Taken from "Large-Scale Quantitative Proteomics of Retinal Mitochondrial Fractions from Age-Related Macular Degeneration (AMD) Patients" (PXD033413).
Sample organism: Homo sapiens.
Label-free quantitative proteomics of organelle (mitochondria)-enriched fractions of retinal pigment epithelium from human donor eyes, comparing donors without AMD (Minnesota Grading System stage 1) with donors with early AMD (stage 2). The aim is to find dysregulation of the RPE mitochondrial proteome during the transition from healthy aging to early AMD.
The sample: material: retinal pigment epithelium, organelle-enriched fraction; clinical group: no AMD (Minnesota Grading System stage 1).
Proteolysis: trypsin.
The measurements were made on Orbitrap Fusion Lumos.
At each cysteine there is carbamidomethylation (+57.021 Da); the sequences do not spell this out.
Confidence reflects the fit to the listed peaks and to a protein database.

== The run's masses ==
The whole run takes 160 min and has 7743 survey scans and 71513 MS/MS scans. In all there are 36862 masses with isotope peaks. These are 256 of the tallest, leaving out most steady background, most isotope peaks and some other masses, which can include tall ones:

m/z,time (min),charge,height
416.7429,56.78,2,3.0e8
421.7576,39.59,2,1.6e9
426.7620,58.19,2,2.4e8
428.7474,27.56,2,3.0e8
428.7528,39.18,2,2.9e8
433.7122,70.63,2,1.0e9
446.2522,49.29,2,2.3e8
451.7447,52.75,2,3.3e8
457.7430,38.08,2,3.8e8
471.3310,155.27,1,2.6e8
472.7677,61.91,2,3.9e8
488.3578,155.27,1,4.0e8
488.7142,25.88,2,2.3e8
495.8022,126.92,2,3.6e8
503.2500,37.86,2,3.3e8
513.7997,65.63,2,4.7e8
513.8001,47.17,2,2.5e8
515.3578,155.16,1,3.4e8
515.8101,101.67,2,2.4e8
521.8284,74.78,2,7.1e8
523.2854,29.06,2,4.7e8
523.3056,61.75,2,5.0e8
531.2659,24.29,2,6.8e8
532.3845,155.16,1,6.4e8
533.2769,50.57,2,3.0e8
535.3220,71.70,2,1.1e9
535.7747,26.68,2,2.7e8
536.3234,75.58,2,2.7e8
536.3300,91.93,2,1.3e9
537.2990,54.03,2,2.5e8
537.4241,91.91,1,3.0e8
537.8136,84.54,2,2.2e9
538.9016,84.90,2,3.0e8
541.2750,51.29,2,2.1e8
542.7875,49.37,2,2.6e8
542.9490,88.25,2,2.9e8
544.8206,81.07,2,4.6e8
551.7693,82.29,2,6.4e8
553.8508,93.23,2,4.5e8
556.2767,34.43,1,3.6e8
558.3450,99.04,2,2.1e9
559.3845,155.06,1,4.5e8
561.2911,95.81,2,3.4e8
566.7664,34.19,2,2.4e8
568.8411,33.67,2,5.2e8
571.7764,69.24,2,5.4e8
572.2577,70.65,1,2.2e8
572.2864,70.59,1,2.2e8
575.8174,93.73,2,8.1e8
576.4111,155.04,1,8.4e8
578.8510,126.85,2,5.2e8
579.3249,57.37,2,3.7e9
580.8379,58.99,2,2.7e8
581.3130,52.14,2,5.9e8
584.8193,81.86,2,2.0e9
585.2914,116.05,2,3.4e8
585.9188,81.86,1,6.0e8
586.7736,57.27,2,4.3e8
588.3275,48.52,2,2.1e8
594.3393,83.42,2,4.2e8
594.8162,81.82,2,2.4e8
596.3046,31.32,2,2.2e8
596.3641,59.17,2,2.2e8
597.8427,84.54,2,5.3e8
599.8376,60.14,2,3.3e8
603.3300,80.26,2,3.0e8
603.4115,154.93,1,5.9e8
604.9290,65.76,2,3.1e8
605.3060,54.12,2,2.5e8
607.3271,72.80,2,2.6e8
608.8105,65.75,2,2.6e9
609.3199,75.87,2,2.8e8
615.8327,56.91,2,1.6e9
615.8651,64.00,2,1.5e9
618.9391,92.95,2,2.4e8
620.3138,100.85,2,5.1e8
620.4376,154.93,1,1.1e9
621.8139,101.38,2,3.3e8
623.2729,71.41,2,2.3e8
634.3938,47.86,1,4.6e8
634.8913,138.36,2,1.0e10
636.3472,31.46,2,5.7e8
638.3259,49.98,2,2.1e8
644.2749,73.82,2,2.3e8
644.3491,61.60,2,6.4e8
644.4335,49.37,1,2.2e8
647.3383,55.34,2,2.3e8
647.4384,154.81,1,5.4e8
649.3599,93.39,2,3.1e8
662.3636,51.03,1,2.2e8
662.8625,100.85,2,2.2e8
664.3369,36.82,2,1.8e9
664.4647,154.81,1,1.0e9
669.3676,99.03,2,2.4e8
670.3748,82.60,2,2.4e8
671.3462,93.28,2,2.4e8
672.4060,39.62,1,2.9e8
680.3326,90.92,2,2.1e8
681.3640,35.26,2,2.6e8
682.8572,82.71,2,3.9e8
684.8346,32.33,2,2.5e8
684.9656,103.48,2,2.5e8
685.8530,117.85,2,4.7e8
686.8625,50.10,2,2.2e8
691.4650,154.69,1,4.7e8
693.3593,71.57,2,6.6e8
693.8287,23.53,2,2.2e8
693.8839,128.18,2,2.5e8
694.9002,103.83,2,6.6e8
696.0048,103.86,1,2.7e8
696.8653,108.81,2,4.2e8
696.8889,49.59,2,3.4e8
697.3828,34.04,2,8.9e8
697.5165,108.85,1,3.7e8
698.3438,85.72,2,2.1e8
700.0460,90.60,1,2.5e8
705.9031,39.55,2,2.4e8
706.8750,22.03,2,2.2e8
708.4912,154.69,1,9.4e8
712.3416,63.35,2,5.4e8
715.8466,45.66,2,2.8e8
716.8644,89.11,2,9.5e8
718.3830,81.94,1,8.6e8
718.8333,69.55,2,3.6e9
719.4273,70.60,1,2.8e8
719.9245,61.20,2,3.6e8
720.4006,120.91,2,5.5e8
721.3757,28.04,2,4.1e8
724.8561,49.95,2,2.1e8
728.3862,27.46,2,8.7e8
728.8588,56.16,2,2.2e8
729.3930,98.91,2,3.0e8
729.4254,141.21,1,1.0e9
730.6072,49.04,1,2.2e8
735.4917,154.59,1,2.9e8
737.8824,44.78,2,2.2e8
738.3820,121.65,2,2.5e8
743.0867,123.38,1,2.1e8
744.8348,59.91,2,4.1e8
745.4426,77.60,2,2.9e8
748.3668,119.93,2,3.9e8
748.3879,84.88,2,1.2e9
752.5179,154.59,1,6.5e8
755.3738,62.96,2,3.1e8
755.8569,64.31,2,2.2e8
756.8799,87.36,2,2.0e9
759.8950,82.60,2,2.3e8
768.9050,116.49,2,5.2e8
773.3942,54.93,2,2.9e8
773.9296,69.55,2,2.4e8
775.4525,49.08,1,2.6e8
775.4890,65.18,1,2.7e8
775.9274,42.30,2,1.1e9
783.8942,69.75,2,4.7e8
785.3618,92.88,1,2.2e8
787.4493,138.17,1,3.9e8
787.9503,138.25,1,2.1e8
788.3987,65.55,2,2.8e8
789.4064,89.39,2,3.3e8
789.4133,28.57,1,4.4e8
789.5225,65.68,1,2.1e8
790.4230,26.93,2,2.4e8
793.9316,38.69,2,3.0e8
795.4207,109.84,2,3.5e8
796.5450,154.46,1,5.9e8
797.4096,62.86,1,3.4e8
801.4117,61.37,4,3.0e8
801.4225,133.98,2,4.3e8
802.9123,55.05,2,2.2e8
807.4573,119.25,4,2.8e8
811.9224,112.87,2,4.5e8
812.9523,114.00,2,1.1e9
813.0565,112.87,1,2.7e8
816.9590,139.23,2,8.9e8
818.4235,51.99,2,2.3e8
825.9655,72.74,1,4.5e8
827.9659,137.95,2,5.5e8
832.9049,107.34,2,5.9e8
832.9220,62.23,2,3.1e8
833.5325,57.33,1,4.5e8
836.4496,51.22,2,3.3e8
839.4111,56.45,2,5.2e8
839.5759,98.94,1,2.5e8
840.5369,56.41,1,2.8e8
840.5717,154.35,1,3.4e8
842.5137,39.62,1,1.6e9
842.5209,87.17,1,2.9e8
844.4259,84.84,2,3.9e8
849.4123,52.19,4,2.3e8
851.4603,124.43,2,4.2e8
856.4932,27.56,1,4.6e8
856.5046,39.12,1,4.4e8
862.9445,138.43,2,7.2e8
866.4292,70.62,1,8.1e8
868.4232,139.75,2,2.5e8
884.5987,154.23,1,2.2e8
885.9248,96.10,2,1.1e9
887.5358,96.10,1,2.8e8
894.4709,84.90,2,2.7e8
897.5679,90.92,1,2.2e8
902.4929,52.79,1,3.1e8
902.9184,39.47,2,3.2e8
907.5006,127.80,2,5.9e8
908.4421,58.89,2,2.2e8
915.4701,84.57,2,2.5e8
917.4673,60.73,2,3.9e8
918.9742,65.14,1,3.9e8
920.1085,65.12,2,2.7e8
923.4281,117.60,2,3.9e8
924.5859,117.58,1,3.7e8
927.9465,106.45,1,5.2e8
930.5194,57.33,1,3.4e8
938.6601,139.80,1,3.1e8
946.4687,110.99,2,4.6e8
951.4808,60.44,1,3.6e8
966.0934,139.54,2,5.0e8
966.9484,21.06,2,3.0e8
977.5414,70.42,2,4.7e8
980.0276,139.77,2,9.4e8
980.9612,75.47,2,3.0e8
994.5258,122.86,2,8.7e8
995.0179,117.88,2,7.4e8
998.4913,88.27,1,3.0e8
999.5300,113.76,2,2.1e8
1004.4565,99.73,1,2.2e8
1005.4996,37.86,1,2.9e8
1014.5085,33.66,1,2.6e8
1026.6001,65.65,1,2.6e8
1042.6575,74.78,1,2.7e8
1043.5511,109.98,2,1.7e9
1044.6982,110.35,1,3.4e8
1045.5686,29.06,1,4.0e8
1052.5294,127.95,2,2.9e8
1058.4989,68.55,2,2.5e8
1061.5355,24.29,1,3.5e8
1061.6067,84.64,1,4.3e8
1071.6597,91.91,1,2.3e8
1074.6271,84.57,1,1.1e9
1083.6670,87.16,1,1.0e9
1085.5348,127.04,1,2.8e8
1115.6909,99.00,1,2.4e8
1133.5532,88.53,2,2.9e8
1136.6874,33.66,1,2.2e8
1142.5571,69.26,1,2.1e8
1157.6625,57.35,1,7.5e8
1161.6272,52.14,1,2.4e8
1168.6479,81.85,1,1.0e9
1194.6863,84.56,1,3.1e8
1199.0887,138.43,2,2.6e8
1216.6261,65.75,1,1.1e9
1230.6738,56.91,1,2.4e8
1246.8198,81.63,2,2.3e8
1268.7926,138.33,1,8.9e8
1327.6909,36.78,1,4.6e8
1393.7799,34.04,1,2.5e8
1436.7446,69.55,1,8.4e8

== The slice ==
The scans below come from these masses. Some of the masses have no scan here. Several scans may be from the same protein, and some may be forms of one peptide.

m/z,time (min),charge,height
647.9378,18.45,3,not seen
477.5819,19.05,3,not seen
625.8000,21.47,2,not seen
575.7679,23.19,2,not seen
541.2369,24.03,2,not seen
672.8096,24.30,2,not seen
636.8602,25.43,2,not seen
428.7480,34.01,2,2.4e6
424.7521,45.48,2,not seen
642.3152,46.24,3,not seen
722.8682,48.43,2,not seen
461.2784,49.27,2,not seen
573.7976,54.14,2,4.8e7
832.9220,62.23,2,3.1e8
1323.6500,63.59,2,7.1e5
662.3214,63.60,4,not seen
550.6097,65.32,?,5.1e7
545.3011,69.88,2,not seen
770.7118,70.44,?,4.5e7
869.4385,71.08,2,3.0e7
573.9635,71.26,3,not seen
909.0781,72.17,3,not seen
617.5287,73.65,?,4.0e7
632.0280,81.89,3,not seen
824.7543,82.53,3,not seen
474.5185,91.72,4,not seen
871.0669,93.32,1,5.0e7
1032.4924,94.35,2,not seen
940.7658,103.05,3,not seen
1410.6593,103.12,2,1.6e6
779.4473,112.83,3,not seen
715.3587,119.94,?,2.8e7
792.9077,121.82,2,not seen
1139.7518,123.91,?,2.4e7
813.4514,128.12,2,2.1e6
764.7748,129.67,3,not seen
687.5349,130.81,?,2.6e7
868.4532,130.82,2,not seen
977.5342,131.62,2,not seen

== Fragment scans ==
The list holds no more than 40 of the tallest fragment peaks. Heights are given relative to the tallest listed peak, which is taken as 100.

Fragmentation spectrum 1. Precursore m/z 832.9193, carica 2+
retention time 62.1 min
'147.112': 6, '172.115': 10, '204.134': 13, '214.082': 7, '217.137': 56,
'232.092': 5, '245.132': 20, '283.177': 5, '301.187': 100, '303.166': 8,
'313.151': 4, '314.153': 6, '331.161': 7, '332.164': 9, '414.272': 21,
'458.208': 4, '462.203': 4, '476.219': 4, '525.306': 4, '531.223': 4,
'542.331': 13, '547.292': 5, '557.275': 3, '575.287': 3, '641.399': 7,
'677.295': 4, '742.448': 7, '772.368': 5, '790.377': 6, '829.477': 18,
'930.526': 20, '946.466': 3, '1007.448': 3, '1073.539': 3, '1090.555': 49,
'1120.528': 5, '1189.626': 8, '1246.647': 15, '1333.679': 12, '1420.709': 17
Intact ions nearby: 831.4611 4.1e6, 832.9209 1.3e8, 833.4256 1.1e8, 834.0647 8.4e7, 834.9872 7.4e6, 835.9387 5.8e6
Call: MLSSGVCTSTVQLPGK (99%)
Source protein: Retinol dehydrogenase 11 (RDH11, Q8TC12)
Matched peaks: y1 (147.112), y2 (204.134), y3 (301.187), y4 (414.272), y5 (542.331), y6 (641.399), y7 (742.448), y8 (829.477), y9 (930.526), y10 (1090.555), y11 (1189.626), y12 (1246.647), y13 (1333.679), y14 (1420.709), b2 (245.132), b3 (332.164), b5 (476.219), b6 (575.287), y3-H2O (283.177), y5-NH3 (525.306), y10-NH3 (1073.539), b3-H2O (314.153), b5-H2O (458.208), b6-H2O (557.275), a2 (217.137), a6 (547.292), SSG-H2O internal (214.082), SSG internal (232.092), SSGV internal (331.161)

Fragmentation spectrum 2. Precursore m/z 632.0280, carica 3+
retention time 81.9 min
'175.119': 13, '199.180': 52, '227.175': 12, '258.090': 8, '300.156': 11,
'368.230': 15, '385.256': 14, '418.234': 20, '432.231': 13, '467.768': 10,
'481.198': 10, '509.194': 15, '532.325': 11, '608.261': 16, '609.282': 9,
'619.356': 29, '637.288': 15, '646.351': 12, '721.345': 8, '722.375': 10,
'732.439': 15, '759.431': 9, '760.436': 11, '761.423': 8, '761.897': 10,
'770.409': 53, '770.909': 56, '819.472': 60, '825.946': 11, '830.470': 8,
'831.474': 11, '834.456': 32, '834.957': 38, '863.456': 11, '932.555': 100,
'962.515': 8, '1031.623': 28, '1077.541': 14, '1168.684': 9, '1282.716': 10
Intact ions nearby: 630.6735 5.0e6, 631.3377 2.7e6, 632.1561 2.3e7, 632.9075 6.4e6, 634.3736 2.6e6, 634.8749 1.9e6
Call: IIKPCNHVLSLSFPIR (99%)
Source protein: Glutamate dehydrogenase 1, mitochondrial (GLUD1, P00367) (or a close relative)
Matched peaks: y1 (175.119), y3 (385.256), y4 (532.325), y5 (619.356), y6 (732.439), y7 (819.472), y8 (932.555), y9 (1031.623), y10 (1168.684), y11 (1282.716), y13++ (770.409), y14++ (834.456), b2 (227.175), b7 (863.456), b7++ (432.231), b8 (962.515), y3-NH3 (368.230), y13-NH3++ (761.897), y14-NH3++ (825.946), a2 (199.180), PC internal (258.090), PCNH internal (509.194), PCNHV internal (608.261), PCNHVL internal (721.345), y13++ isotope (770.909), y14++ isotope (834.957)
Likely also present: LADMALALESAR (2+), giving b3 (300.156), y6 (646.351), y7 (759.431), y8 (830.470)

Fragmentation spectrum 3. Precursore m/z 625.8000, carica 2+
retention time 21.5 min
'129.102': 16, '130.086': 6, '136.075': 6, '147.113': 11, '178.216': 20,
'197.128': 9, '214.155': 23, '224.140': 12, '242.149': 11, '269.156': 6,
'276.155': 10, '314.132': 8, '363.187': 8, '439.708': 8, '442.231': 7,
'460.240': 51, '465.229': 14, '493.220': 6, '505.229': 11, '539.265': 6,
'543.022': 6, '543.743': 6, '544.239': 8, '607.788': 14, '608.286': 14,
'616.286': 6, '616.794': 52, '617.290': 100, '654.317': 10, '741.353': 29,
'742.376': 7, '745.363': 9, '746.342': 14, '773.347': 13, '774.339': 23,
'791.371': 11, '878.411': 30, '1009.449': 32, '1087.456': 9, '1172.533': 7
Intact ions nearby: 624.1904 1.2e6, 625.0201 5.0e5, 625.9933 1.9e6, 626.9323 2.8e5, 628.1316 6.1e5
Call: QLMHSGHPSEK (99%)
Source protein: Spectrin beta chain, non-erythrocytic 1 (SPTBN1, Q01082)
Matched peaks: y1 (147.113), y2 (276.155), y3 (363.187), y4 (460.240), y6 (654.317), y7 (741.353), y8 (878.411), y8++ (439.708), y9 (1009.449), y9++ (505.229), b2 (242.149), y1-H2O (129.102), y1-NH3 (130.086), y4-H2O (442.231), b2-H2O (224.140), b4-NH3 (493.220), b7-H2O (773.347), b7-NH3 (774.339), b10-NH3 (1087.456), b10-H2O++ (543.743), b10-NH3++ (544.239), a2 (214.155), precursor-H2O++ (616.794), precursor-NH3++ (617.290), PSE internal (314.132)

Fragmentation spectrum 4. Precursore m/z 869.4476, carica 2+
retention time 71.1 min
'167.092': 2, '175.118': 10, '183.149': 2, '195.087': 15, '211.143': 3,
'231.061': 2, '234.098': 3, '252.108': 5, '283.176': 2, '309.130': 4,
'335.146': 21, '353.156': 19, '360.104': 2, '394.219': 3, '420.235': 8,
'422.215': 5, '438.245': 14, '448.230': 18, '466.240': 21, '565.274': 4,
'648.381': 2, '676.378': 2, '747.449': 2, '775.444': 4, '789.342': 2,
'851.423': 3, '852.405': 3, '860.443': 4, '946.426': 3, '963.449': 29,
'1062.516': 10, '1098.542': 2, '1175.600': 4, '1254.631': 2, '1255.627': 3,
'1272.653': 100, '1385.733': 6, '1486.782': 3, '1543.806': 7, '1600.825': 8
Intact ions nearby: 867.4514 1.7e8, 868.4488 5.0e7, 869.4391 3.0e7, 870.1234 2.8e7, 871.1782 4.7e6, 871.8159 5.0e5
Call: HGGTIPIVPTAEFQDR (99%)
Source protein: Glutamate dehydrogenase 1, mitochondrial (GLUD1, P00367)
Matched peaks: y1 (175.118), y4 (565.274), y8 (963.449), y9 (1062.516), y10 (1175.600), y11 (1272.653), y12 (1385.733), y13 (1486.782), y14 (1543.806), y15 (1600.825), b2 (195.087), b3 (252.108), b4 (353.156), b5 (466.240), b7 (676.378), b8 (775.444), y8-NH3 (946.426), y11-NH3 (1255.627), b3-H2O (234.098), b4-H2O (335.146), b5-H2O (448.230), a2 (167.092), a5 (438.245), a7 (648.381), a8 (747.449), precursor-H2O++ (860.443), IP-CO internal (183.149), IP internal (211.143)

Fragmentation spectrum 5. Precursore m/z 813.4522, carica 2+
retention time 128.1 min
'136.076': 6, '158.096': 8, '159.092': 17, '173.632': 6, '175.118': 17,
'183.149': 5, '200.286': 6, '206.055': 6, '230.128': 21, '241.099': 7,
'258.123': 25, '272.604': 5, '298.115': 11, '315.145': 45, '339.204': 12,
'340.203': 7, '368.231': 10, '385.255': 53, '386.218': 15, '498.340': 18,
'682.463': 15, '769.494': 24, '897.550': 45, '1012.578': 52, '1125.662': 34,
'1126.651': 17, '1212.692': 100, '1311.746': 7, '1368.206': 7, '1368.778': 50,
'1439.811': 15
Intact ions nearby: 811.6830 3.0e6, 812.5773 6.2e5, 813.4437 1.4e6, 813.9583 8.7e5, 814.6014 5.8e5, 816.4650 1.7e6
Call: WAGVSLDQSALLPLR (99%)
Source protein: Adenylate cyclase type 9 (ADCY9, O60503)
Matched peaks: y1 (175.118), y3 (385.255), y4 (498.340), y6 (682.463), y7 (769.494), y8 (897.550), y9 (1012.578), y10 (1125.662), y11 (1212.692), y12 (1311.746), y13 (1368.778), y14 (1439.811), b2 (258.123), b3 (315.145), y3-NH3 (368.231), a2 (230.128), imm(W) (159.092)

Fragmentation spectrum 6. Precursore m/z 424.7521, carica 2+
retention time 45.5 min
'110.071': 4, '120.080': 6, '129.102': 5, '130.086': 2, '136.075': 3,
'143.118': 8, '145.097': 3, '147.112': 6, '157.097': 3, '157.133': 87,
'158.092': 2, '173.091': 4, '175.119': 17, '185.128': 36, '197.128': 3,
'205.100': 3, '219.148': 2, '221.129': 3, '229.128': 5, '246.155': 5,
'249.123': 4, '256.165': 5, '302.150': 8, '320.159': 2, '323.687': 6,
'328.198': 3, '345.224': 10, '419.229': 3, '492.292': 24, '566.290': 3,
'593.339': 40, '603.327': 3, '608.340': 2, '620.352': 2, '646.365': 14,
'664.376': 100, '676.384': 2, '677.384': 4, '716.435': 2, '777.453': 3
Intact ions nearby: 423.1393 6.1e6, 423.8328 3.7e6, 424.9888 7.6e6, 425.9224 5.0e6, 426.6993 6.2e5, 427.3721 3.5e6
Call: ALATFVAR (99%)
Source protein: Acyl-coenzyme A thioesterase 11 (ACOT11, Q8WXI4)
Matched peaks: y1 (175.119), y2 (246.155), y3 (345.224), y4 (492.292), y5 (593.339), y6 (664.376), y7 (777.453), b2 (185.128), b3 (256.165), y1-NH3 (158.092), y2-NH3 (229.128), y3-NH3 (328.198), y6-H2O (646.365), y6-H2O++ (323.687), a2 (157.133), AT-CO internal (145.097), AT internal (173.091), TF-CO internal (221.129), TF internal (249.123), ATF-H2O internal (302.150), ATF internal (320.159), ATFV internal (419.229), imm(F) (120.080)

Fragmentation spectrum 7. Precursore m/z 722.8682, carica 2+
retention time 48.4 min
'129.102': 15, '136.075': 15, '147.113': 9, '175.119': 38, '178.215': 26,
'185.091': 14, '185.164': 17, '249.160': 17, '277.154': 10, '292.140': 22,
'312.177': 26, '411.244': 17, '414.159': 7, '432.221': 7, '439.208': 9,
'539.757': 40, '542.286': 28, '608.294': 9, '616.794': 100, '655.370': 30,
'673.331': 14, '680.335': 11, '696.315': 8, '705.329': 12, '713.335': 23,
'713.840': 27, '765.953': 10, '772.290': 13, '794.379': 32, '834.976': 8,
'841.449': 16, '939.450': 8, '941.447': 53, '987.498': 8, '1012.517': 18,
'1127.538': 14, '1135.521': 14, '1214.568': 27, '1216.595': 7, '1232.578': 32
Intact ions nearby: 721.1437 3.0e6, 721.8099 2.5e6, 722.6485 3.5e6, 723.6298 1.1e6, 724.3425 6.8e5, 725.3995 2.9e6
Call: VLPGHFNTFGAER (99%)
Source protein: Acyl-coenzyme A thioesterase MBLAC2 (MBLAC2, Q68D91)
Matched peaks: y1 (175.119), y4 (432.221), y6 (680.335), y7 (794.379), y8 (941.447), y9++ (539.757), y10 (1135.521), y11 (1232.578), y11++ (616.794), y12++ (673.331), y11-H2O (1214.568), a2 (185.164), PGH internal (292.140), PGHF internal (439.208)
Likely also present: QTSDGNWLMVHR (2+), giving y2 (312.177), y3 (411.244), y4 (542.286), y5 (655.370), y6 (841.449), y8 (1012.517), y9 (1127.538)

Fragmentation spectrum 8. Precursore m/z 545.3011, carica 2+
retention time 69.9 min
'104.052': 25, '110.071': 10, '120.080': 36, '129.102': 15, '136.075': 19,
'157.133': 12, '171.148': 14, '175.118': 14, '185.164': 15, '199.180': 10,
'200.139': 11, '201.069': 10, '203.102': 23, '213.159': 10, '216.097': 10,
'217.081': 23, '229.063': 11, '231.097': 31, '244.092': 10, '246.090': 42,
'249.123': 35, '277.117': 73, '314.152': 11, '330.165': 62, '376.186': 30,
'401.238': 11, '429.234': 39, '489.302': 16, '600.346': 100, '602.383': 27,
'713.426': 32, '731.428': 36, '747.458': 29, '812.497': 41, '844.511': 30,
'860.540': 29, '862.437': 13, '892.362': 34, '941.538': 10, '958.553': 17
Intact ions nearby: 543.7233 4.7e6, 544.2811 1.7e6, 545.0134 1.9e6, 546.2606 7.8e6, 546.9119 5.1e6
Call: MNIELTQLK (99%)
Source protein: Intermembrane lipid transfer protein VPS13C (VPS13C, Q709C8)
Matched peaks: y4 (489.302), y5 (602.383), y6 (731.428), y7 (844.511), y8 (958.553), b2 (246.090), y1-H2O (129.102), b2-NH3 (229.063), imm(M) (104.052)
Likely also present: FEVIPQSIR (2+), giving y1 (175.118), b2 (277.117), b3 (376.186), y5 (600.346), y6 (713.426), y7 (812.497), y8 (941.538)

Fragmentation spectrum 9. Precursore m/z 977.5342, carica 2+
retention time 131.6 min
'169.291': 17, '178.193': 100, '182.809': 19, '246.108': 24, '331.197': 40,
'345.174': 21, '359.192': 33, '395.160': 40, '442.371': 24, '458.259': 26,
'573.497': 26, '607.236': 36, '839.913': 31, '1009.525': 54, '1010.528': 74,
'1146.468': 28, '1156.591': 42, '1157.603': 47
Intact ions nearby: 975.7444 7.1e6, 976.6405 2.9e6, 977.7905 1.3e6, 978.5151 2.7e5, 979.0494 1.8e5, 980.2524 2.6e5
Call: TSGIVIQVFPLHDSEALK (90%)
Source protein: Anoctamin-10 (ANO10, Q9NW15)
Matched peaks: y9 (1009.525), y10 (1156.591), b3 (246.108), b4 (359.192), b5 (458.259), a4 (331.197), y10 isotope (1157.603)

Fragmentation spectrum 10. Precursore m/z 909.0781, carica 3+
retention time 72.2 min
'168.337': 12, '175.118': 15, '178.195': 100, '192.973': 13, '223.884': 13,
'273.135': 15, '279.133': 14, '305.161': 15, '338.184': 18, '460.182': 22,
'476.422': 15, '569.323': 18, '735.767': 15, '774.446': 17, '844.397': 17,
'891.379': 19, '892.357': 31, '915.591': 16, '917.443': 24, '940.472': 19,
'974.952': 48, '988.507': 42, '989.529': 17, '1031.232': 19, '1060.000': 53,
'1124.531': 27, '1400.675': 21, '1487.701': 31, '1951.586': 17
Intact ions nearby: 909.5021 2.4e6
Call: EGSGFEGLDSSTASSMELEELRHEK (90%)
Source protein: Golgin subfamily A member 5 (GOLGA5, Q8TBA6)
Matched peaks: y4 (569.323), y7 (940.472), y11 (1400.675), y12 (1487.701), y16++ (917.443), y17++ (974.952), y19++ (1060.000), y20++ (1124.531), b9 (892.357), b5-H2O (460.182)

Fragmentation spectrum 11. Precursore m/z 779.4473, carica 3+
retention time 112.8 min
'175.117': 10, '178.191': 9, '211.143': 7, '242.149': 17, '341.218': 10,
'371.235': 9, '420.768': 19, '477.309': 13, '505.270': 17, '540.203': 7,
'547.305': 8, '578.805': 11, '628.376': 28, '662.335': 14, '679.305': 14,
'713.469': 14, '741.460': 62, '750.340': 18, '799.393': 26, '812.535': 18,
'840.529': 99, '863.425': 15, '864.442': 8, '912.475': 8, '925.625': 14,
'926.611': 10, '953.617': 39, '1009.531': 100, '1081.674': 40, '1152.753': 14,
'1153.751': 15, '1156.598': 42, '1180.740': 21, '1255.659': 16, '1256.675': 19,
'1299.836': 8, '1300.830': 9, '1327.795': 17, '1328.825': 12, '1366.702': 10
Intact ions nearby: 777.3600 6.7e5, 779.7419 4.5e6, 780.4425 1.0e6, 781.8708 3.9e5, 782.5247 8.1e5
Against scan 9, the neutral mass is about 382.27 Da heavier. Shared peaks include scan 9's y9 and y10. Moved by the same mass: that scan's b3 to 628.376 (b6 here), b4 to 741.460 (b7 here), b5 to 840.529 (b8 here).
Call: RLLTSGIVIQVFPLHDSEALK (99%)
Source protein: Anoctamin-10 (ANO10, Q9NW15)
Matched peaks: y5 (547.305), y6 (662.335), y7 (799.393), y8 (912.475), y9 (1009.531), y9++ (505.270), y10 (1156.598), y10++ (578.805), y11 (1255.659), b6 (628.376), b7 (741.460), b7++ (371.235), b8 (840.529), b8++ (420.768), b9 (953.617), b9++ (477.309), b10 (1081.674), b11 (1180.740), b12 (1327.795), y12-NH3 (1366.702), a7 (713.469), a8 (812.535), PL internal (211.143), IQ internal (242.149), VIQ internal (341.218), PLHDSE internal (679.305)

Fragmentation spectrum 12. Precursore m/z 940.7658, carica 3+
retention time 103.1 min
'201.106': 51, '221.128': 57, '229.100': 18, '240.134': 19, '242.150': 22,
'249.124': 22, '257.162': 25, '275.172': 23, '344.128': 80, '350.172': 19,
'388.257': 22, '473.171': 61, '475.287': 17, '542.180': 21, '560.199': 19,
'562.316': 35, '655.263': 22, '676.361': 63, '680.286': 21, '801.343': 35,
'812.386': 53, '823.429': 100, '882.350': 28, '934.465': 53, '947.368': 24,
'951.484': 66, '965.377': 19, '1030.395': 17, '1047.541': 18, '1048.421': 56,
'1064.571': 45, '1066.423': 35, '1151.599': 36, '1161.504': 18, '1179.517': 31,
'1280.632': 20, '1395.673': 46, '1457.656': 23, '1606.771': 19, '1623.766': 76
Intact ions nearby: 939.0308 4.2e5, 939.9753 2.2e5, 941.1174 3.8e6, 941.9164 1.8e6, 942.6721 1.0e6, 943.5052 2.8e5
Call: TFTTNDSDTTIPMDESLQFNSSLQK (99%)
Source protein: Golgi SNAP receptor complex member 2 (GOSR2, O14653)
Matched peaks: y2 (275.172), y3 (388.257), y4 (475.287), y5 (562.316), y6 (676.361), y7 (823.429), y8 (951.484), y9 (1064.571), y10 (1151.599), y11 (1280.632), y12 (1395.673), y14 (1623.766), y14++ (812.386), b2 (249.124), b3 (350.172), b6 (680.286), b8 (882.350), y2-H2O (257.162), y8-NH3 (934.465), y9-NH3 (1047.541), b9-H2O (965.377), b10-H2O (1066.423), b11-H2O (1179.517), a2 (221.128), PM-CO internal (201.106), PM internal (229.100), LQ internal (242.150), PMD internal (344.128), PMDE internal (473.171), PMDES internal (560.199)

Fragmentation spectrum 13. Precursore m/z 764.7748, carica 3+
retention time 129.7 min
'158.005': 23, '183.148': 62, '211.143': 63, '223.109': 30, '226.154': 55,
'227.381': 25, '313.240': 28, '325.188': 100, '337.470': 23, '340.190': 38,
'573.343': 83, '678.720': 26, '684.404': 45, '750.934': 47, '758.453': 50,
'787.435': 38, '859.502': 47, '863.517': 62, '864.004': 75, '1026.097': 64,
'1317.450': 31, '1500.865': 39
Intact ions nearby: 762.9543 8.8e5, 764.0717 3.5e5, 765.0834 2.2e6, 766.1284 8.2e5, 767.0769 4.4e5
Call: [Acetyl]-SLPLNPKPFLNGLTGKPVMVK (90%)
Source protein: Small nuclear ribonucleoprotein F (SNRPF, P62306)
Matched peaks: y5 (573.343), y7 (758.453), y8 (859.502), y14 (1500.865), y14++ (750.934), y16++ (863.517), b3 (340.190), y6-NH3 (684.404), b15-H2O++ (787.435), LP-CO internal (183.148), LP internal (211.143), PK internal (226.154), PLN internal (325.188)

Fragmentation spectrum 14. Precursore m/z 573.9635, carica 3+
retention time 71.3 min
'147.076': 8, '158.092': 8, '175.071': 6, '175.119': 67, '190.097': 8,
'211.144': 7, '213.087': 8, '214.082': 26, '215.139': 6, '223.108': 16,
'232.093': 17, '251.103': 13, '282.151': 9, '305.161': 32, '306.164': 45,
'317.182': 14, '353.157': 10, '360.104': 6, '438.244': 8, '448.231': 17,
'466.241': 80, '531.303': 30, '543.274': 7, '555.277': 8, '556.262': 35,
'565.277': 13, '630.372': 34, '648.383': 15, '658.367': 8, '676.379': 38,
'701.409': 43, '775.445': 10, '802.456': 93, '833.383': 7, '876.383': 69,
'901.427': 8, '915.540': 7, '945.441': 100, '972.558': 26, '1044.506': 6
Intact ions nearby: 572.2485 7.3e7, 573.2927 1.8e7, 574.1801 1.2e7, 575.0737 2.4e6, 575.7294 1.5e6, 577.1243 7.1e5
Call: HGGTIPIVPT[Dehydrated]AEFQDR (25%) or HGGTIPIVPTAE[Dehydrated]FQDR (15%)
Source protein: Glutamate dehydrogenase 1, mitochondrial (GLUD1, P00367), if the peptide is right
Matched peaks (top candidate): y1 (175.119), y4 (565.277), y8 (945.441), y9 (1044.506), b4 (353.157), b5 (466.241), b6++ (282.151), b7 (676.379), b8 (775.445), y1-NH3 (158.092), b5-H2O (448.231), b7-H2O (658.367), a5 (438.244), a7 (648.383)

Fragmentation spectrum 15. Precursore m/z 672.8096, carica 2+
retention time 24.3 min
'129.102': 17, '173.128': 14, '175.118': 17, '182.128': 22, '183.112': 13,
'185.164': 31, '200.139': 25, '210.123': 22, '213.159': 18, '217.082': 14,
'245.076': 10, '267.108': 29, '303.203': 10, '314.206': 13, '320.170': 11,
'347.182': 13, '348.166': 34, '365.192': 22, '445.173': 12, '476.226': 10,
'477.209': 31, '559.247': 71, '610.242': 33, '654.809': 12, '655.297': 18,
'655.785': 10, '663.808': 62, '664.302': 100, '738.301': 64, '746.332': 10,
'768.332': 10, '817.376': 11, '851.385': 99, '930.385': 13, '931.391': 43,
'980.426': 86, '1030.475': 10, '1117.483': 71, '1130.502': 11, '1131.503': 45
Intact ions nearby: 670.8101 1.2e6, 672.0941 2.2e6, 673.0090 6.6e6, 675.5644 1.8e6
Call: QVHEIQSCMGR (99%)
Source protein: Golgi SNAP receptor complex member 2 (GOSR2, O14653)
Matched peaks: y1 (175.118), y5 (610.242), y6 (738.301), y7 (851.385), y8 (980.426), y9 (1117.483), y9++ (559.247), b3 (365.192), b2-H2O (210.123), b3-H2O (347.182), b3-NH3 (348.166), b4-H2O (476.226), b4-NH3 (477.209), a2 (200.139), precursor-H2O++ (663.808), precursor-NH3++ (664.302), HE internal (267.108)

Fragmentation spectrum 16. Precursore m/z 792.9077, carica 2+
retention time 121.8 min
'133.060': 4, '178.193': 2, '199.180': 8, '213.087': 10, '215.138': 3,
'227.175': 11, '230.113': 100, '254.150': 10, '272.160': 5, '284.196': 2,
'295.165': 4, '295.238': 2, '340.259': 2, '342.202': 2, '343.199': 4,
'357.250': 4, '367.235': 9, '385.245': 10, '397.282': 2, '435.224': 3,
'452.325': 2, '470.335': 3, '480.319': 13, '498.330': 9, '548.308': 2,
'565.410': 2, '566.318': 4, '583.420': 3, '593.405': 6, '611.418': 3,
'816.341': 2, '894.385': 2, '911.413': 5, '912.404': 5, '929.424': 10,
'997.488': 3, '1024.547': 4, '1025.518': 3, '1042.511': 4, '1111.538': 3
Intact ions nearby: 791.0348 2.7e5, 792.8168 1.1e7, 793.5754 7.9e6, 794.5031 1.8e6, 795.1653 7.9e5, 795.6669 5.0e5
Call: ILDTADENGLLSLPN (99%)
Source protein: Endoplasmic reticulum lectin 1 (ERLEC1, Q96DZ1)
Matched peaks: y1 (133.060), y2 (230.113), y3 (343.199), b2 (227.175), b3 (342.202), b9 (929.424), b10 (1042.511), y2-NH3 (213.087), b9-H2O (911.413), b9-NH3 (912.404), a2 (199.180), GLL internal (284.196)

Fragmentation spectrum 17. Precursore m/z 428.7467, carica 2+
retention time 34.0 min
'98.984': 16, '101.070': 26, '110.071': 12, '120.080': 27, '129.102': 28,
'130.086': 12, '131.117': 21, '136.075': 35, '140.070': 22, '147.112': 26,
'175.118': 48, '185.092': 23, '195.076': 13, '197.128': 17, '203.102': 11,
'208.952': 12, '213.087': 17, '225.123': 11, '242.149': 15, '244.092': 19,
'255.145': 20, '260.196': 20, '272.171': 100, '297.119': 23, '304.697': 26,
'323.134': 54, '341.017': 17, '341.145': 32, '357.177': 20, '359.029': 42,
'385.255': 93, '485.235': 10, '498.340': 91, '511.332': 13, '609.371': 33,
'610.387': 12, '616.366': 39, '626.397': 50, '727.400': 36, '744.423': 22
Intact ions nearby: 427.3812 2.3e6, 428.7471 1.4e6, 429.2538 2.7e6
Call: ETQILPR (99%)
Source protein: Intermembrane lipid transfer protein VPS13C (VPS13C, Q709C8)
Matched peaks: y1 (175.118), y2 (272.171), y3 (385.255), y4 (498.340), y5 (626.397), y2-NH3 (255.145), y5-NH3 (609.371), b2-H2O (213.087), b3-H2O (341.145), a2 (203.102), QI internal (242.149), imm(Q) (101.070)

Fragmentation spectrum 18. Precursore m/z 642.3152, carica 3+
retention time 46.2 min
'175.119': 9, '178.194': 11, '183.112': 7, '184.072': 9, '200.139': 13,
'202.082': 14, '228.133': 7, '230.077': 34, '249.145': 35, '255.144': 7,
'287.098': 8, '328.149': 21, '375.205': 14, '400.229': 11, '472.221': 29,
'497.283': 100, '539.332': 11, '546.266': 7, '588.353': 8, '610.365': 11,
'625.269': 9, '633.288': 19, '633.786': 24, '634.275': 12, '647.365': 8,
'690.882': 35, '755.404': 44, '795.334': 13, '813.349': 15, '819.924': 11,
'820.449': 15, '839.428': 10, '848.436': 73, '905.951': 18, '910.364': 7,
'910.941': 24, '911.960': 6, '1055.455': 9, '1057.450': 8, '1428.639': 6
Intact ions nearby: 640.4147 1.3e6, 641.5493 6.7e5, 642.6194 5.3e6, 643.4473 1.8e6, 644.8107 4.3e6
Call: NDGEESTDRTPLLPGAPR (99%)
Source protein: Sialin (SLC17A5, Q9NRA2)
Matched peaks: y1 (175.119), y4 (400.229), y5 (497.283), y5++ (249.145), y6 (610.365), y10++ (539.332), y12++ (647.365), y13++ (690.882), y14++ (755.404), y15++ (819.924), y16++ (848.436), y17++ (905.951), b2 (230.077), b3 (287.098), y2-NH3 (255.144), y16-H2O++ (839.428), a2 (202.082)

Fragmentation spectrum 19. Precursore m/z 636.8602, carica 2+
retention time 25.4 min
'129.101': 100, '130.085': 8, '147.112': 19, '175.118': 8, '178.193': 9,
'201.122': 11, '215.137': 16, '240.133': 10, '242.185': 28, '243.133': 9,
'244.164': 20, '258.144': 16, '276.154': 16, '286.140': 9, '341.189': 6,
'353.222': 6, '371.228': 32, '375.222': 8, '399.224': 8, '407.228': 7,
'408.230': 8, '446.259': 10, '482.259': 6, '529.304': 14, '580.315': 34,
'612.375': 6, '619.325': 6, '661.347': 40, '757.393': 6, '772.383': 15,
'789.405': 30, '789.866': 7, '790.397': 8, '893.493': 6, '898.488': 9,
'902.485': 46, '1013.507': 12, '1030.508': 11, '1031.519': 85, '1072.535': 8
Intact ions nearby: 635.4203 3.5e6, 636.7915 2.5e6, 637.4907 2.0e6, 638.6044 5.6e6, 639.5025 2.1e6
Call: LKELQGSAAVEK (99%)
Source protein: Monoacylglycerol lipase ABHD6 (ABHD6, Q9BV23)
Matched peaks: y1 (147.112), y2 (276.154), y3 (375.222), y4 (446.259), y7 (661.347), y8 (789.405), y9 (902.485), y10 (1031.519), y11++ (580.315), b2 (242.185), b3 (371.228), b5 (612.375), b9 (898.488), y1-H2O (129.101), y1-NH3 (130.085), y2-H2O (258.144), y8-NH3 (772.383), EL-CO internal (215.137), EL internal (243.133)

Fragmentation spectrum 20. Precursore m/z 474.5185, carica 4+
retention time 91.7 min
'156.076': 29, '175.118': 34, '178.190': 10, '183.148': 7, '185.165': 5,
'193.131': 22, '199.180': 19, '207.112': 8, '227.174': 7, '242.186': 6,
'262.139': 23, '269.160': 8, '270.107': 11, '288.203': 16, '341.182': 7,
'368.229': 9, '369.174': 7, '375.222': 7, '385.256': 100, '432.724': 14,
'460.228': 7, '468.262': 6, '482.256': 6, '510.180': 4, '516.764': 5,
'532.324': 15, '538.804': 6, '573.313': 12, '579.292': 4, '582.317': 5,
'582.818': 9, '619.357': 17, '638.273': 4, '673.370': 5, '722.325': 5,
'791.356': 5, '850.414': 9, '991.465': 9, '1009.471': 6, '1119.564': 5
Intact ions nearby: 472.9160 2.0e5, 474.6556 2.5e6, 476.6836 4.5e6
Against scan 2, the neutral mass is about 0.98 Da heavier. Shared peaks include that scan's b2, y1, y3, y4 and y5. Moved by the same mass, divided by the ion's charge: that scan's b7++ to 432.724.
Call: IIKPCN[Deamidated]HVLSLSFPIR (90%)
Source protein: Glutamate dehydrogenase 1, mitochondrial (GLUD1, P00367) (or a close relative)
Matched peaks: y1 (175.118), y2 (288.203), y3 (385.256), y3++ (193.131), y4 (532.324), y5 (619.357), b2 (227.174), b7++ (432.724), b8++ (482.256), b9++ (538.804), b10++ (582.317), y3-NH3 (368.229), b10-H2O++ (573.313), b12-H2O++ (673.370), a2 (199.180), IK internal (242.186), PCN[Deamidated]H internal (510.180), PCN[Deamidated]HVL internal (722.325)

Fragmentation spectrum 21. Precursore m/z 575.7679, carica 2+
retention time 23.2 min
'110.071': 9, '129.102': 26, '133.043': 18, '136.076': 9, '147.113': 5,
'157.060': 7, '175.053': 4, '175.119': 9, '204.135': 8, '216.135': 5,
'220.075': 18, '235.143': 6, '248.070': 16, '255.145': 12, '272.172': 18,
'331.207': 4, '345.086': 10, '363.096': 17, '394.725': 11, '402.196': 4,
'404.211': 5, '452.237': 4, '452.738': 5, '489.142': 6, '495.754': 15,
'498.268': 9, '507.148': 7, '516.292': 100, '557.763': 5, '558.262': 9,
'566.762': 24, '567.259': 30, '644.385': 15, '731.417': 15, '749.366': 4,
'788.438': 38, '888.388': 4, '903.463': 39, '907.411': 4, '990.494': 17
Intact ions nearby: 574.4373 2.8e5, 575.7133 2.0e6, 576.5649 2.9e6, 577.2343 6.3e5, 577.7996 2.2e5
Call: CSDGSKPFPR (99%)
Source protein: Group XIIA secretory phospholipase A2 (PLA2G12A, Q9BZM1)
Matched peaks: y1 (175.119), y2 (272.172), y4 (516.292), y5 (644.385), y6 (731.417), y7 (788.438), y7++ (394.725), y8 (903.463), y8++ (452.237), y9 (990.494), y9++ (495.754), b2 (248.070), b3 (363.096), b5 (507.148), y2-NH3 (255.145), b3-H2O (345.086), b5-H2O (489.142), a1 (133.043), a2 (220.075), precursor-H2O++ (566.762), precursor-NH3++ (567.259), SK internal (216.135)

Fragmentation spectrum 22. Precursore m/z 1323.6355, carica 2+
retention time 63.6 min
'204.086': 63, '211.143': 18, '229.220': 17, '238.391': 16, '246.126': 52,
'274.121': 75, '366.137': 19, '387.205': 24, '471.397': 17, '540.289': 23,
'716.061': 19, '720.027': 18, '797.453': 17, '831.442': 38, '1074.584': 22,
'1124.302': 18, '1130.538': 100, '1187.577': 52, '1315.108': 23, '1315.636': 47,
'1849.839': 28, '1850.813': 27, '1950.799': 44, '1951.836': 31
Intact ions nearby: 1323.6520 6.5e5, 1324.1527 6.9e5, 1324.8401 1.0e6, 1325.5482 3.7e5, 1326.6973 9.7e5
Call: CILPLVTSGDEEEEKDYKGPNPR (90%)
Source protein: Endoplasmic reticulum lectin 1 (ERLEC1, Q96DZ1)
Matched peaks: y5 (540.289), y7 (831.442), y9 (1074.584), y16 (1849.839), y20++ (1130.538), b2 (274.121), b3 (387.205), b7 (797.453), y11-NH3 (1315.636), a2 (246.126), precursor-NH3++ (1315.108), LP internal (211.143)

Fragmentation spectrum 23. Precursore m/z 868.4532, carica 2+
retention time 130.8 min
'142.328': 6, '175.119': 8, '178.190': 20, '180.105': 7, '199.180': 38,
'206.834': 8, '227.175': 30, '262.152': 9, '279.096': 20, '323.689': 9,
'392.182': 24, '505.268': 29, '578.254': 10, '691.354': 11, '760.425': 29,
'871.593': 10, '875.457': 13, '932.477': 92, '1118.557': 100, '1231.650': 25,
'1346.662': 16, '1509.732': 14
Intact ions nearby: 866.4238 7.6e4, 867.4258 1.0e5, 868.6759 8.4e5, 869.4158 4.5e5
Call: LLYDIWGDTVNIASR (99%)
Source protein: Adenylate cyclase type 9 (ADCY9, O60503)
Matched peaks: y1 (175.119), y2 (262.152), y7 (760.425), y8 (875.457), y9 (932.477), y10 (1118.557), y11 (1231.650), y12 (1346.662), y13 (1509.732), b2 (227.175), b4 (505.268), a2 (199.180), YD internal (279.096), LYD internal (392.182)

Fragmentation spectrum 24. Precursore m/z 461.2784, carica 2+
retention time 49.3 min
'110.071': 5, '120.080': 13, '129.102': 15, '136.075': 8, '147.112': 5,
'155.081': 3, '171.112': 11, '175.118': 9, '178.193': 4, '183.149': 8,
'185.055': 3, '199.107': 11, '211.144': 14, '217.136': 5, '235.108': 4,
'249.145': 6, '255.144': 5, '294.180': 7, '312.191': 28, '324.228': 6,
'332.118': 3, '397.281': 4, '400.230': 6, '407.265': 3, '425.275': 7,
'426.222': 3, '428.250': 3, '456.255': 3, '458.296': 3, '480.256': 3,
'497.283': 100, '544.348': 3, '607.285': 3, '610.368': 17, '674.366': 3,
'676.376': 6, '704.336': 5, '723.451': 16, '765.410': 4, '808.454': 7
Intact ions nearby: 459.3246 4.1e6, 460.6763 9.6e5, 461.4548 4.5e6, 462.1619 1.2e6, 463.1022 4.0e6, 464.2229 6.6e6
Against scan 18, this peptide measures about 1003.38 Da lighter. Shared peaks include scan 18's y1, y4, y5, y5++ and y6.
Call: TPLLPGAPR (99%)
Source protein: Sialin (SLC17A5, Q9NRA2)
Matched peaks: y1 (175.118), y4 (400.230), y5 (497.283), y5++ (249.145), y6 (610.368), y7 (723.451), b2 (199.107), b3 (312.191), b4 (425.275), y2-NH3 (255.144), y5-NH3 (480.256), b3-H2O (294.180), b4-H2O (407.265), a2 (171.112), a4 (397.281), PG internal (155.081), PL-CO internal (183.149), PL internal (211.144), PLL internal (324.228)

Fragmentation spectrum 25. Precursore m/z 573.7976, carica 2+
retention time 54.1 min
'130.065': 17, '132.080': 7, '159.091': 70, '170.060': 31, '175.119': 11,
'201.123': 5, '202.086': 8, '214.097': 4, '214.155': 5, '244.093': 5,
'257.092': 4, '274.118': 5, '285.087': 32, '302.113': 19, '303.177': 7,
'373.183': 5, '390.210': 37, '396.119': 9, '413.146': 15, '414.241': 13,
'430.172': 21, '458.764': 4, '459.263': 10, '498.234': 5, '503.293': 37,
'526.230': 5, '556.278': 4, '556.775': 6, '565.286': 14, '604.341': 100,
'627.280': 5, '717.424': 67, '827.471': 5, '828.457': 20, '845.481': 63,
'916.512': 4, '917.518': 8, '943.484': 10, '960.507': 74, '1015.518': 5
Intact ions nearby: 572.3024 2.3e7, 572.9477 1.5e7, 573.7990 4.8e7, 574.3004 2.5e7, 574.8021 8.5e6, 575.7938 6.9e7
Call: WDQLTLSQR (99%)
Source protein: Metalloproteinase inhibitor 3 (TIMP3, P35625)
Matched peaks: y1 (175.119), y2 (303.177), y3 (390.210), y4 (503.293), y5 (604.341), y6 (717.424), y7 (845.481), y8 (960.507), b2 (302.113), b3 (430.172), y3-NH3 (373.183), y7-H2O (827.471), y7-NH3 (828.457), y7-H2O++ (414.241), y8-NH3 (943.484), b3-NH3 (413.146), b4-NH3 (526.230), b5-NH3 (627.280), a2 (274.118), precursor-NH3++ (565.286), LS internal (201.123), DQ internal (244.093), imm(W) (159.091)

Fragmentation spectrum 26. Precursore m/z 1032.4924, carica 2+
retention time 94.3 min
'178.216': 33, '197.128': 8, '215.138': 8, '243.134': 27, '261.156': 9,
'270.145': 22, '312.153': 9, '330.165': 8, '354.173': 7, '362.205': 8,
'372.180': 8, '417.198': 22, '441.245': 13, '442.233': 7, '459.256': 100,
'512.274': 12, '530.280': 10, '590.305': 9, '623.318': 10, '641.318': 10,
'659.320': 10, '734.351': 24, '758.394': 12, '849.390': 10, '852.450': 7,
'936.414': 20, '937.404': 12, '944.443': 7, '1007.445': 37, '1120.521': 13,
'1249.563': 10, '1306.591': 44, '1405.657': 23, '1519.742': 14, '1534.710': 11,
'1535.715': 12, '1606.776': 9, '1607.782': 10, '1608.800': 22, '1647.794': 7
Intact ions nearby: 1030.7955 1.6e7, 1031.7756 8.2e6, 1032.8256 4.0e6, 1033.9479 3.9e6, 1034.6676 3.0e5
Call: SSLELEVGEIASDGSMPTNK (99%)
Source protein: Intermembrane lipid transfer protein VPS13C (VPS13C, Q709C8)
Matched peaks: y2 (261.156), y3 (362.205), y4 (459.256), y5 (590.305), y7 (734.351), y8 (849.390), y9 (936.414), y10 (1007.445), y11 (1120.521), y12 (1249.563), y13 (1306.591), y14 (1405.657), y15 (1534.710), y16 (1647.794), b4 (417.198), b5 (530.280), b6 (659.320), b7 (758.394), b9 (944.443), y4-H2O (441.245), y4-NH3 (442.233), b3-H2O (270.145), b5-H2O (512.274), b6-H2O (641.318), LE-CO internal (215.138), LE internal (243.134), SLE-H2O internal (312.153), SLE internal (330.165), y15 isotope (1535.715)

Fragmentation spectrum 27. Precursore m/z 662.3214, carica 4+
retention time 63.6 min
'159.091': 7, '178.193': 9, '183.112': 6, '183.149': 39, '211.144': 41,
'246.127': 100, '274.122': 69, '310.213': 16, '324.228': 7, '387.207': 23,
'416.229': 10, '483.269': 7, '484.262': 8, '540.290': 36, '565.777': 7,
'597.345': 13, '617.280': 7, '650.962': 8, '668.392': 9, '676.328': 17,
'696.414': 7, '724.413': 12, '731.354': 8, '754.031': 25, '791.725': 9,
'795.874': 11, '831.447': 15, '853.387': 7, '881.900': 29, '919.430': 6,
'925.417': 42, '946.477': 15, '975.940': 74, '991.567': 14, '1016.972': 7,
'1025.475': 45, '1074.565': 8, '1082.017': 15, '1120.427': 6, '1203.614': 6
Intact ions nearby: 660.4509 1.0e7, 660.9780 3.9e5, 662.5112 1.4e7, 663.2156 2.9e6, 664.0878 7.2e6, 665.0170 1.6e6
The same neutral mass as scan 22, at another charge and at about the same time. The peaks in common include that scan's b2, b3, y5, y7 and y9.
Call: CILPLVTSGDEEEEKDYKGPNPR (99%)
Source protein: Endoplasmic reticulum lectin 1 (ERLEC1, Q96DZ1)
Matched peaks: y4 (483.269), y5 (540.290), y6 (668.392), y7 (831.447), y7++ (416.229), y8 (946.477), y9 (1074.565), y10 (1203.614), y12++ (731.354), y13++ (795.874), y14++ (853.387), y15++ (881.900), y16++ (925.417), y16+++ (617.280), y17++ (975.940), y17+++ (650.962), y18++ (1025.475), y19++ (1082.017), y20+++ (754.031), y20++++ (565.777), y21+++ (791.725), b2 (274.122), b3 (387.207), b4 (484.262), b5 (597.345), b6 (696.414), a2 (246.127), LP-CO internal (183.149), LP internal (211.144), PLV internal (310.213), ILP internal (324.228)

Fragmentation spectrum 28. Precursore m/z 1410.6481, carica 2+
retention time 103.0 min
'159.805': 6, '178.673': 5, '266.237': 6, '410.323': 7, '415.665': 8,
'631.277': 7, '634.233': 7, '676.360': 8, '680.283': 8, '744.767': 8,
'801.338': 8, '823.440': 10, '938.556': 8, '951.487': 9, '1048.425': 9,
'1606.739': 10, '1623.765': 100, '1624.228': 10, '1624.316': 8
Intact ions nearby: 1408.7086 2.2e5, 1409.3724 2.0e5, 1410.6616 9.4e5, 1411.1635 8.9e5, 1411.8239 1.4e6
Same neutral mass as scan 12, at another charge and at about the same time. Recurring here: scan 12's b6, y6, y8 and y14.
Call: TFTTNDSDTTIPMDESLQFNSSLQK (60%)
Source protein: Golgi SNAP receptor complex member 2 (GOSR2, O14653), if the peptide is right
Matched peaks: y6 (676.360), y8 (951.487), y14 (1623.765), b6 (680.283), y14-NH3 (1606.739)

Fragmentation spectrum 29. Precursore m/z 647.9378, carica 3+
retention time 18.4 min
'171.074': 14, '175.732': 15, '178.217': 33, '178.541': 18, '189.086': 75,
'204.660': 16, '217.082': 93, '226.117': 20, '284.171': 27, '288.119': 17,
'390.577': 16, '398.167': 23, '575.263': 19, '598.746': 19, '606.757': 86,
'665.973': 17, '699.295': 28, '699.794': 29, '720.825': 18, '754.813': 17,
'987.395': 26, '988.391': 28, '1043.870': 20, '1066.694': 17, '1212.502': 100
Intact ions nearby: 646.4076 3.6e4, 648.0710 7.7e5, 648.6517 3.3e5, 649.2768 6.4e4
Call: SEAGAEGGAPQNGCQDEHK (90%)
Source protein: Adenylate cyclase type 9 (ADCY9, O60503)
Matched peaks: y2 (284.171), y8 (987.395), y10 (1212.502), y10++ (606.757), y13++ (699.295), b2 (217.082), b3 (288.119), y14-H2O++ (754.813), b5-H2O (398.167), a2 (189.086), PQ internal (226.117), y13++ isotope (699.794), y8 isotope (988.391)

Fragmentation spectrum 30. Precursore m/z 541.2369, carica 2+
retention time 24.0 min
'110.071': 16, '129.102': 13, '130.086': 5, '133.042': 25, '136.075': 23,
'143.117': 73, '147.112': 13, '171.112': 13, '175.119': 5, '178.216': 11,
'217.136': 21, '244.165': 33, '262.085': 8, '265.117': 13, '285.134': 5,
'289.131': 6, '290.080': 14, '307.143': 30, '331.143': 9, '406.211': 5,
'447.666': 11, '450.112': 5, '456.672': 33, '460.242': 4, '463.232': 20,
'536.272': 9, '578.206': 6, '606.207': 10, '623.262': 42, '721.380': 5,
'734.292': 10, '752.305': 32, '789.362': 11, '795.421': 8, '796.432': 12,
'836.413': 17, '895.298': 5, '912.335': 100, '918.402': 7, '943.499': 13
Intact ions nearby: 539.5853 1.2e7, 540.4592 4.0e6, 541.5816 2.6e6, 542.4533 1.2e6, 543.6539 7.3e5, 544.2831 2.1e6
Call: YEDDVTDPK (99%)
Source protein: Intermembrane lipid transfer protein VPS13C (VPS13C, Q709C8)
Matched peaks: y1 (147.112), y2 (244.165), y4 (460.242), y7 (789.362), y8 (918.402), y1-H2O (129.102), y1-NH3 (130.086), a2 (265.117), imm(Y) (136.075)
Likely also present: GICECGVCK (2+), giving b2 (171.112), y2 (307.143), b3 (331.143), y3 (406.211), y4 (463.232), y5 (623.262), y6 (752.305), y7 (912.335)

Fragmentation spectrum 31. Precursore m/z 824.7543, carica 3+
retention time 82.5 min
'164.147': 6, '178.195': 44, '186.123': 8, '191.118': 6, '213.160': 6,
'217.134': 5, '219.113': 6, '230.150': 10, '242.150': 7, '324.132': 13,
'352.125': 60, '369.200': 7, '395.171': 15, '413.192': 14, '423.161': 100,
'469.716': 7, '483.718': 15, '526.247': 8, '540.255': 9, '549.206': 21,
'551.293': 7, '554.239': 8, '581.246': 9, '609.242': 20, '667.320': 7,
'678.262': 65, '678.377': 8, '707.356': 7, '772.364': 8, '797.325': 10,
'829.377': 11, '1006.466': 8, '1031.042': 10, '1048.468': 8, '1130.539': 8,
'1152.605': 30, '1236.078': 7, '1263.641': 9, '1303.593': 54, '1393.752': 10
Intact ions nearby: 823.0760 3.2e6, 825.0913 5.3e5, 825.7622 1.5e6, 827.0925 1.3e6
Call: FQHPSTMHILQPMDIHVELAK (90%)
Source protein: Intermembrane lipid transfer protein VPS13C (VPS13C, Q709C8)
Matched peaks: y10 (1152.605), y12 (1393.752), b3 (413.192), b7 (829.377), b8++ (483.718), b9++ (540.255), y11-NH3 (1263.641)

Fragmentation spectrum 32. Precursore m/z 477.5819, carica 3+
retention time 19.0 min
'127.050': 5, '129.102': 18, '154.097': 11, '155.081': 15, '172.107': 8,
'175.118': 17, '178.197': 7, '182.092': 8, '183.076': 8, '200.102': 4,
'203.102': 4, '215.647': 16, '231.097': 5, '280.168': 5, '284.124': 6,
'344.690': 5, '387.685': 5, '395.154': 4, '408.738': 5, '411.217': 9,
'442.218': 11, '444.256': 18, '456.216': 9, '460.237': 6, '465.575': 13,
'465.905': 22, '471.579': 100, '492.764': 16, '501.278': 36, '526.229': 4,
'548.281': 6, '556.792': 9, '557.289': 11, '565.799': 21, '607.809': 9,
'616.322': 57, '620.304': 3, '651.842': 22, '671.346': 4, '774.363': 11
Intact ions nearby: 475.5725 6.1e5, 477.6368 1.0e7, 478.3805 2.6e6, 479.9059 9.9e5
Call: QATENAKEEVRR (99%)
Source protein: Elongation factor 1-gamma (EEF1G, P26641)
Matched peaks: y1 (175.118), y3++ (215.647), y4++ (280.168), y5++ (344.690), y6++ (408.738), y7++ (444.256), y8++ (501.278), y9++ (565.799), y10++ (616.322), y10+++ (411.217), y11++ (651.842), b2 (200.102), y5-NH3 (671.346), y8-NH3++ (492.764), y9-H2O++ (556.792), y9-NH3++ (557.289), y10-NH3++ (607.809), b2-H2O (182.092), b2-NH3 (183.076), b3-NH3 (284.124), b5-H2O (526.229), b11-NH3++ (620.304), a2 (172.107), precursor-H2O+++ (471.579), TE-CO internal (203.102), TE internal (231.097)

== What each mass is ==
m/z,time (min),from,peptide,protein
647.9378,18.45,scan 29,SEAGAEGGAPQNGCQDEHK,ADCY9
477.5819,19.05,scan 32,QATENAKEEVRR,EEF1G
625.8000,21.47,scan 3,QLMHSGHPSEK,SPTBN1
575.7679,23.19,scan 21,CSDGSKPFPR,PLA2G12A
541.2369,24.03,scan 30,YEDDVTDPK,VPS13C
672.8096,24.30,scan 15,QVHEIQSCMGR,GOSR2
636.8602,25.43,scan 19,LKELQGSAAVEK,ABHD6
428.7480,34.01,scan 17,ETQILPR,VPS13C
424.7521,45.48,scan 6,ALATFVAR,ACOT11
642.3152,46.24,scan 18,NDGEESTDRTPLLPGAPR,SLC17A5
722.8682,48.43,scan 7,VLPGHFNTFGAER,MBLAC2
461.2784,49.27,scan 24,TPLLPGAPR,SLC17A5
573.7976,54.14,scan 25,WDQLTLSQR,TIMP3
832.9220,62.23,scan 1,MLSSGVCTSTVQLPGK,RDH11
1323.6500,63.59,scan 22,CILPLVTSGDEEEEKDYKGPNPR,ERLEC1
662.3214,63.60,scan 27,CILPLVTSGDEEEEKDYKGPNPR,ERLEC1
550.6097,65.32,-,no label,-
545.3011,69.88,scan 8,MNIELTQLK,VPS13C
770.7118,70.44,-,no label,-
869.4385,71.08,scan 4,HGGTIPIVPTAEFQDR,GLUD1
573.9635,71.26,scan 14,HGGTIPIVPT[Dehydrated]AEFQDR (only a guess),"GLUD1, if the peptide is right"
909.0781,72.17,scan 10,EGSGFEGLDSSTASSMELEELRHEK,GOLGA5
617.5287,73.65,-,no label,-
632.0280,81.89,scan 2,IIKPCNHVLSLSFPIR,GLUD1 (or a close relative)
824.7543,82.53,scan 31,FQHPSTMHILQPMDIHVELAK,VPS13C
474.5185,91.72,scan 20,IIKPCN[Deamidated]HVLSLSFPIR,GLUD1 (or a close relative)
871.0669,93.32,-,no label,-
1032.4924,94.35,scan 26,SSLELEVGEIASDGSMPTNK,VPS13C
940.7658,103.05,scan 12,TFTTNDSDTTIPMDESLQFNSSLQK,GOSR2
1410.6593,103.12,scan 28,TFTTNDSDTTIPMDESLQFNSSLQK (uncertain),"GOSR2, if the peptide is right"
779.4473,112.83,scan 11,RLLTSGIVIQVFPLHDSEALK,ANO10
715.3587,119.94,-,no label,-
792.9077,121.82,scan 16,ILDTADENGLLSLPN,ERLEC1
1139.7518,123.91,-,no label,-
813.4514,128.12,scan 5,WAGVSLDQSALLPLR,ADCY9
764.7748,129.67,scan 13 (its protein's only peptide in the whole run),[Acetyl]-SLPLNPKPFLNGLTGKPVMVK,SNRPF (rests on one peptide)
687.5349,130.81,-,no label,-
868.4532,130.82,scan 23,LLYDIWGDTVNIASR,ADCY9
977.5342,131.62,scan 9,TSGIVIQVFPLHDSEALK,ANO10

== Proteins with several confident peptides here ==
- Scans 2, 4 and 20: 2 peptides of Glutamate dehydrogenase 1, mitochondrial (GLUD1, P00367). These scans cover residues 108-123 and 481-496 of its 558 residues. 1 of the peptides could also come from a close relative. Scan 14 may belong here too.
- Scans 5, 23 and 29: 3 peptides of Adenylate cyclase type 9 (ADCY9, O60503). These scans cover residues 641-659, 702-716 and 1182-1196 of its 1353 residues.
- Scans 8, 17, 26, 30 and 31: 5 peptides of Intermembrane lipid transfer protein VPS13C (VPS13C, Q709C8). These scans cover residues 205-213, 772-792, 1807-1815, 2078-2084 and 2878-2897 of its 3753 residues.
- Scans 9 and 11: 2 peptides of Anoctamin-10 (ANO10, Q9NW15). These scans cover residues 160-180 of its 660 residues.
- Scans 12 and 15: 2 peptides of Golgi SNAP receptor complex member 2 (GOSR2, O14653). These scans cover residues 11-21 and 108-132 of its 212 residues. Scan 28 may belong here too.
- Scans 16, 22 and 27: 2 peptides of Endoplasmic reticulum lectin 1 (ERLEC1, Q96DZ1). These scans cover residues 79-101 and 469-483 of its 483 residues.
- Scans 18 and 24: 2 peptides of Sialin (SLC17A5, Q9NRA2). These scans cover residues 11-28 of its 495 residues.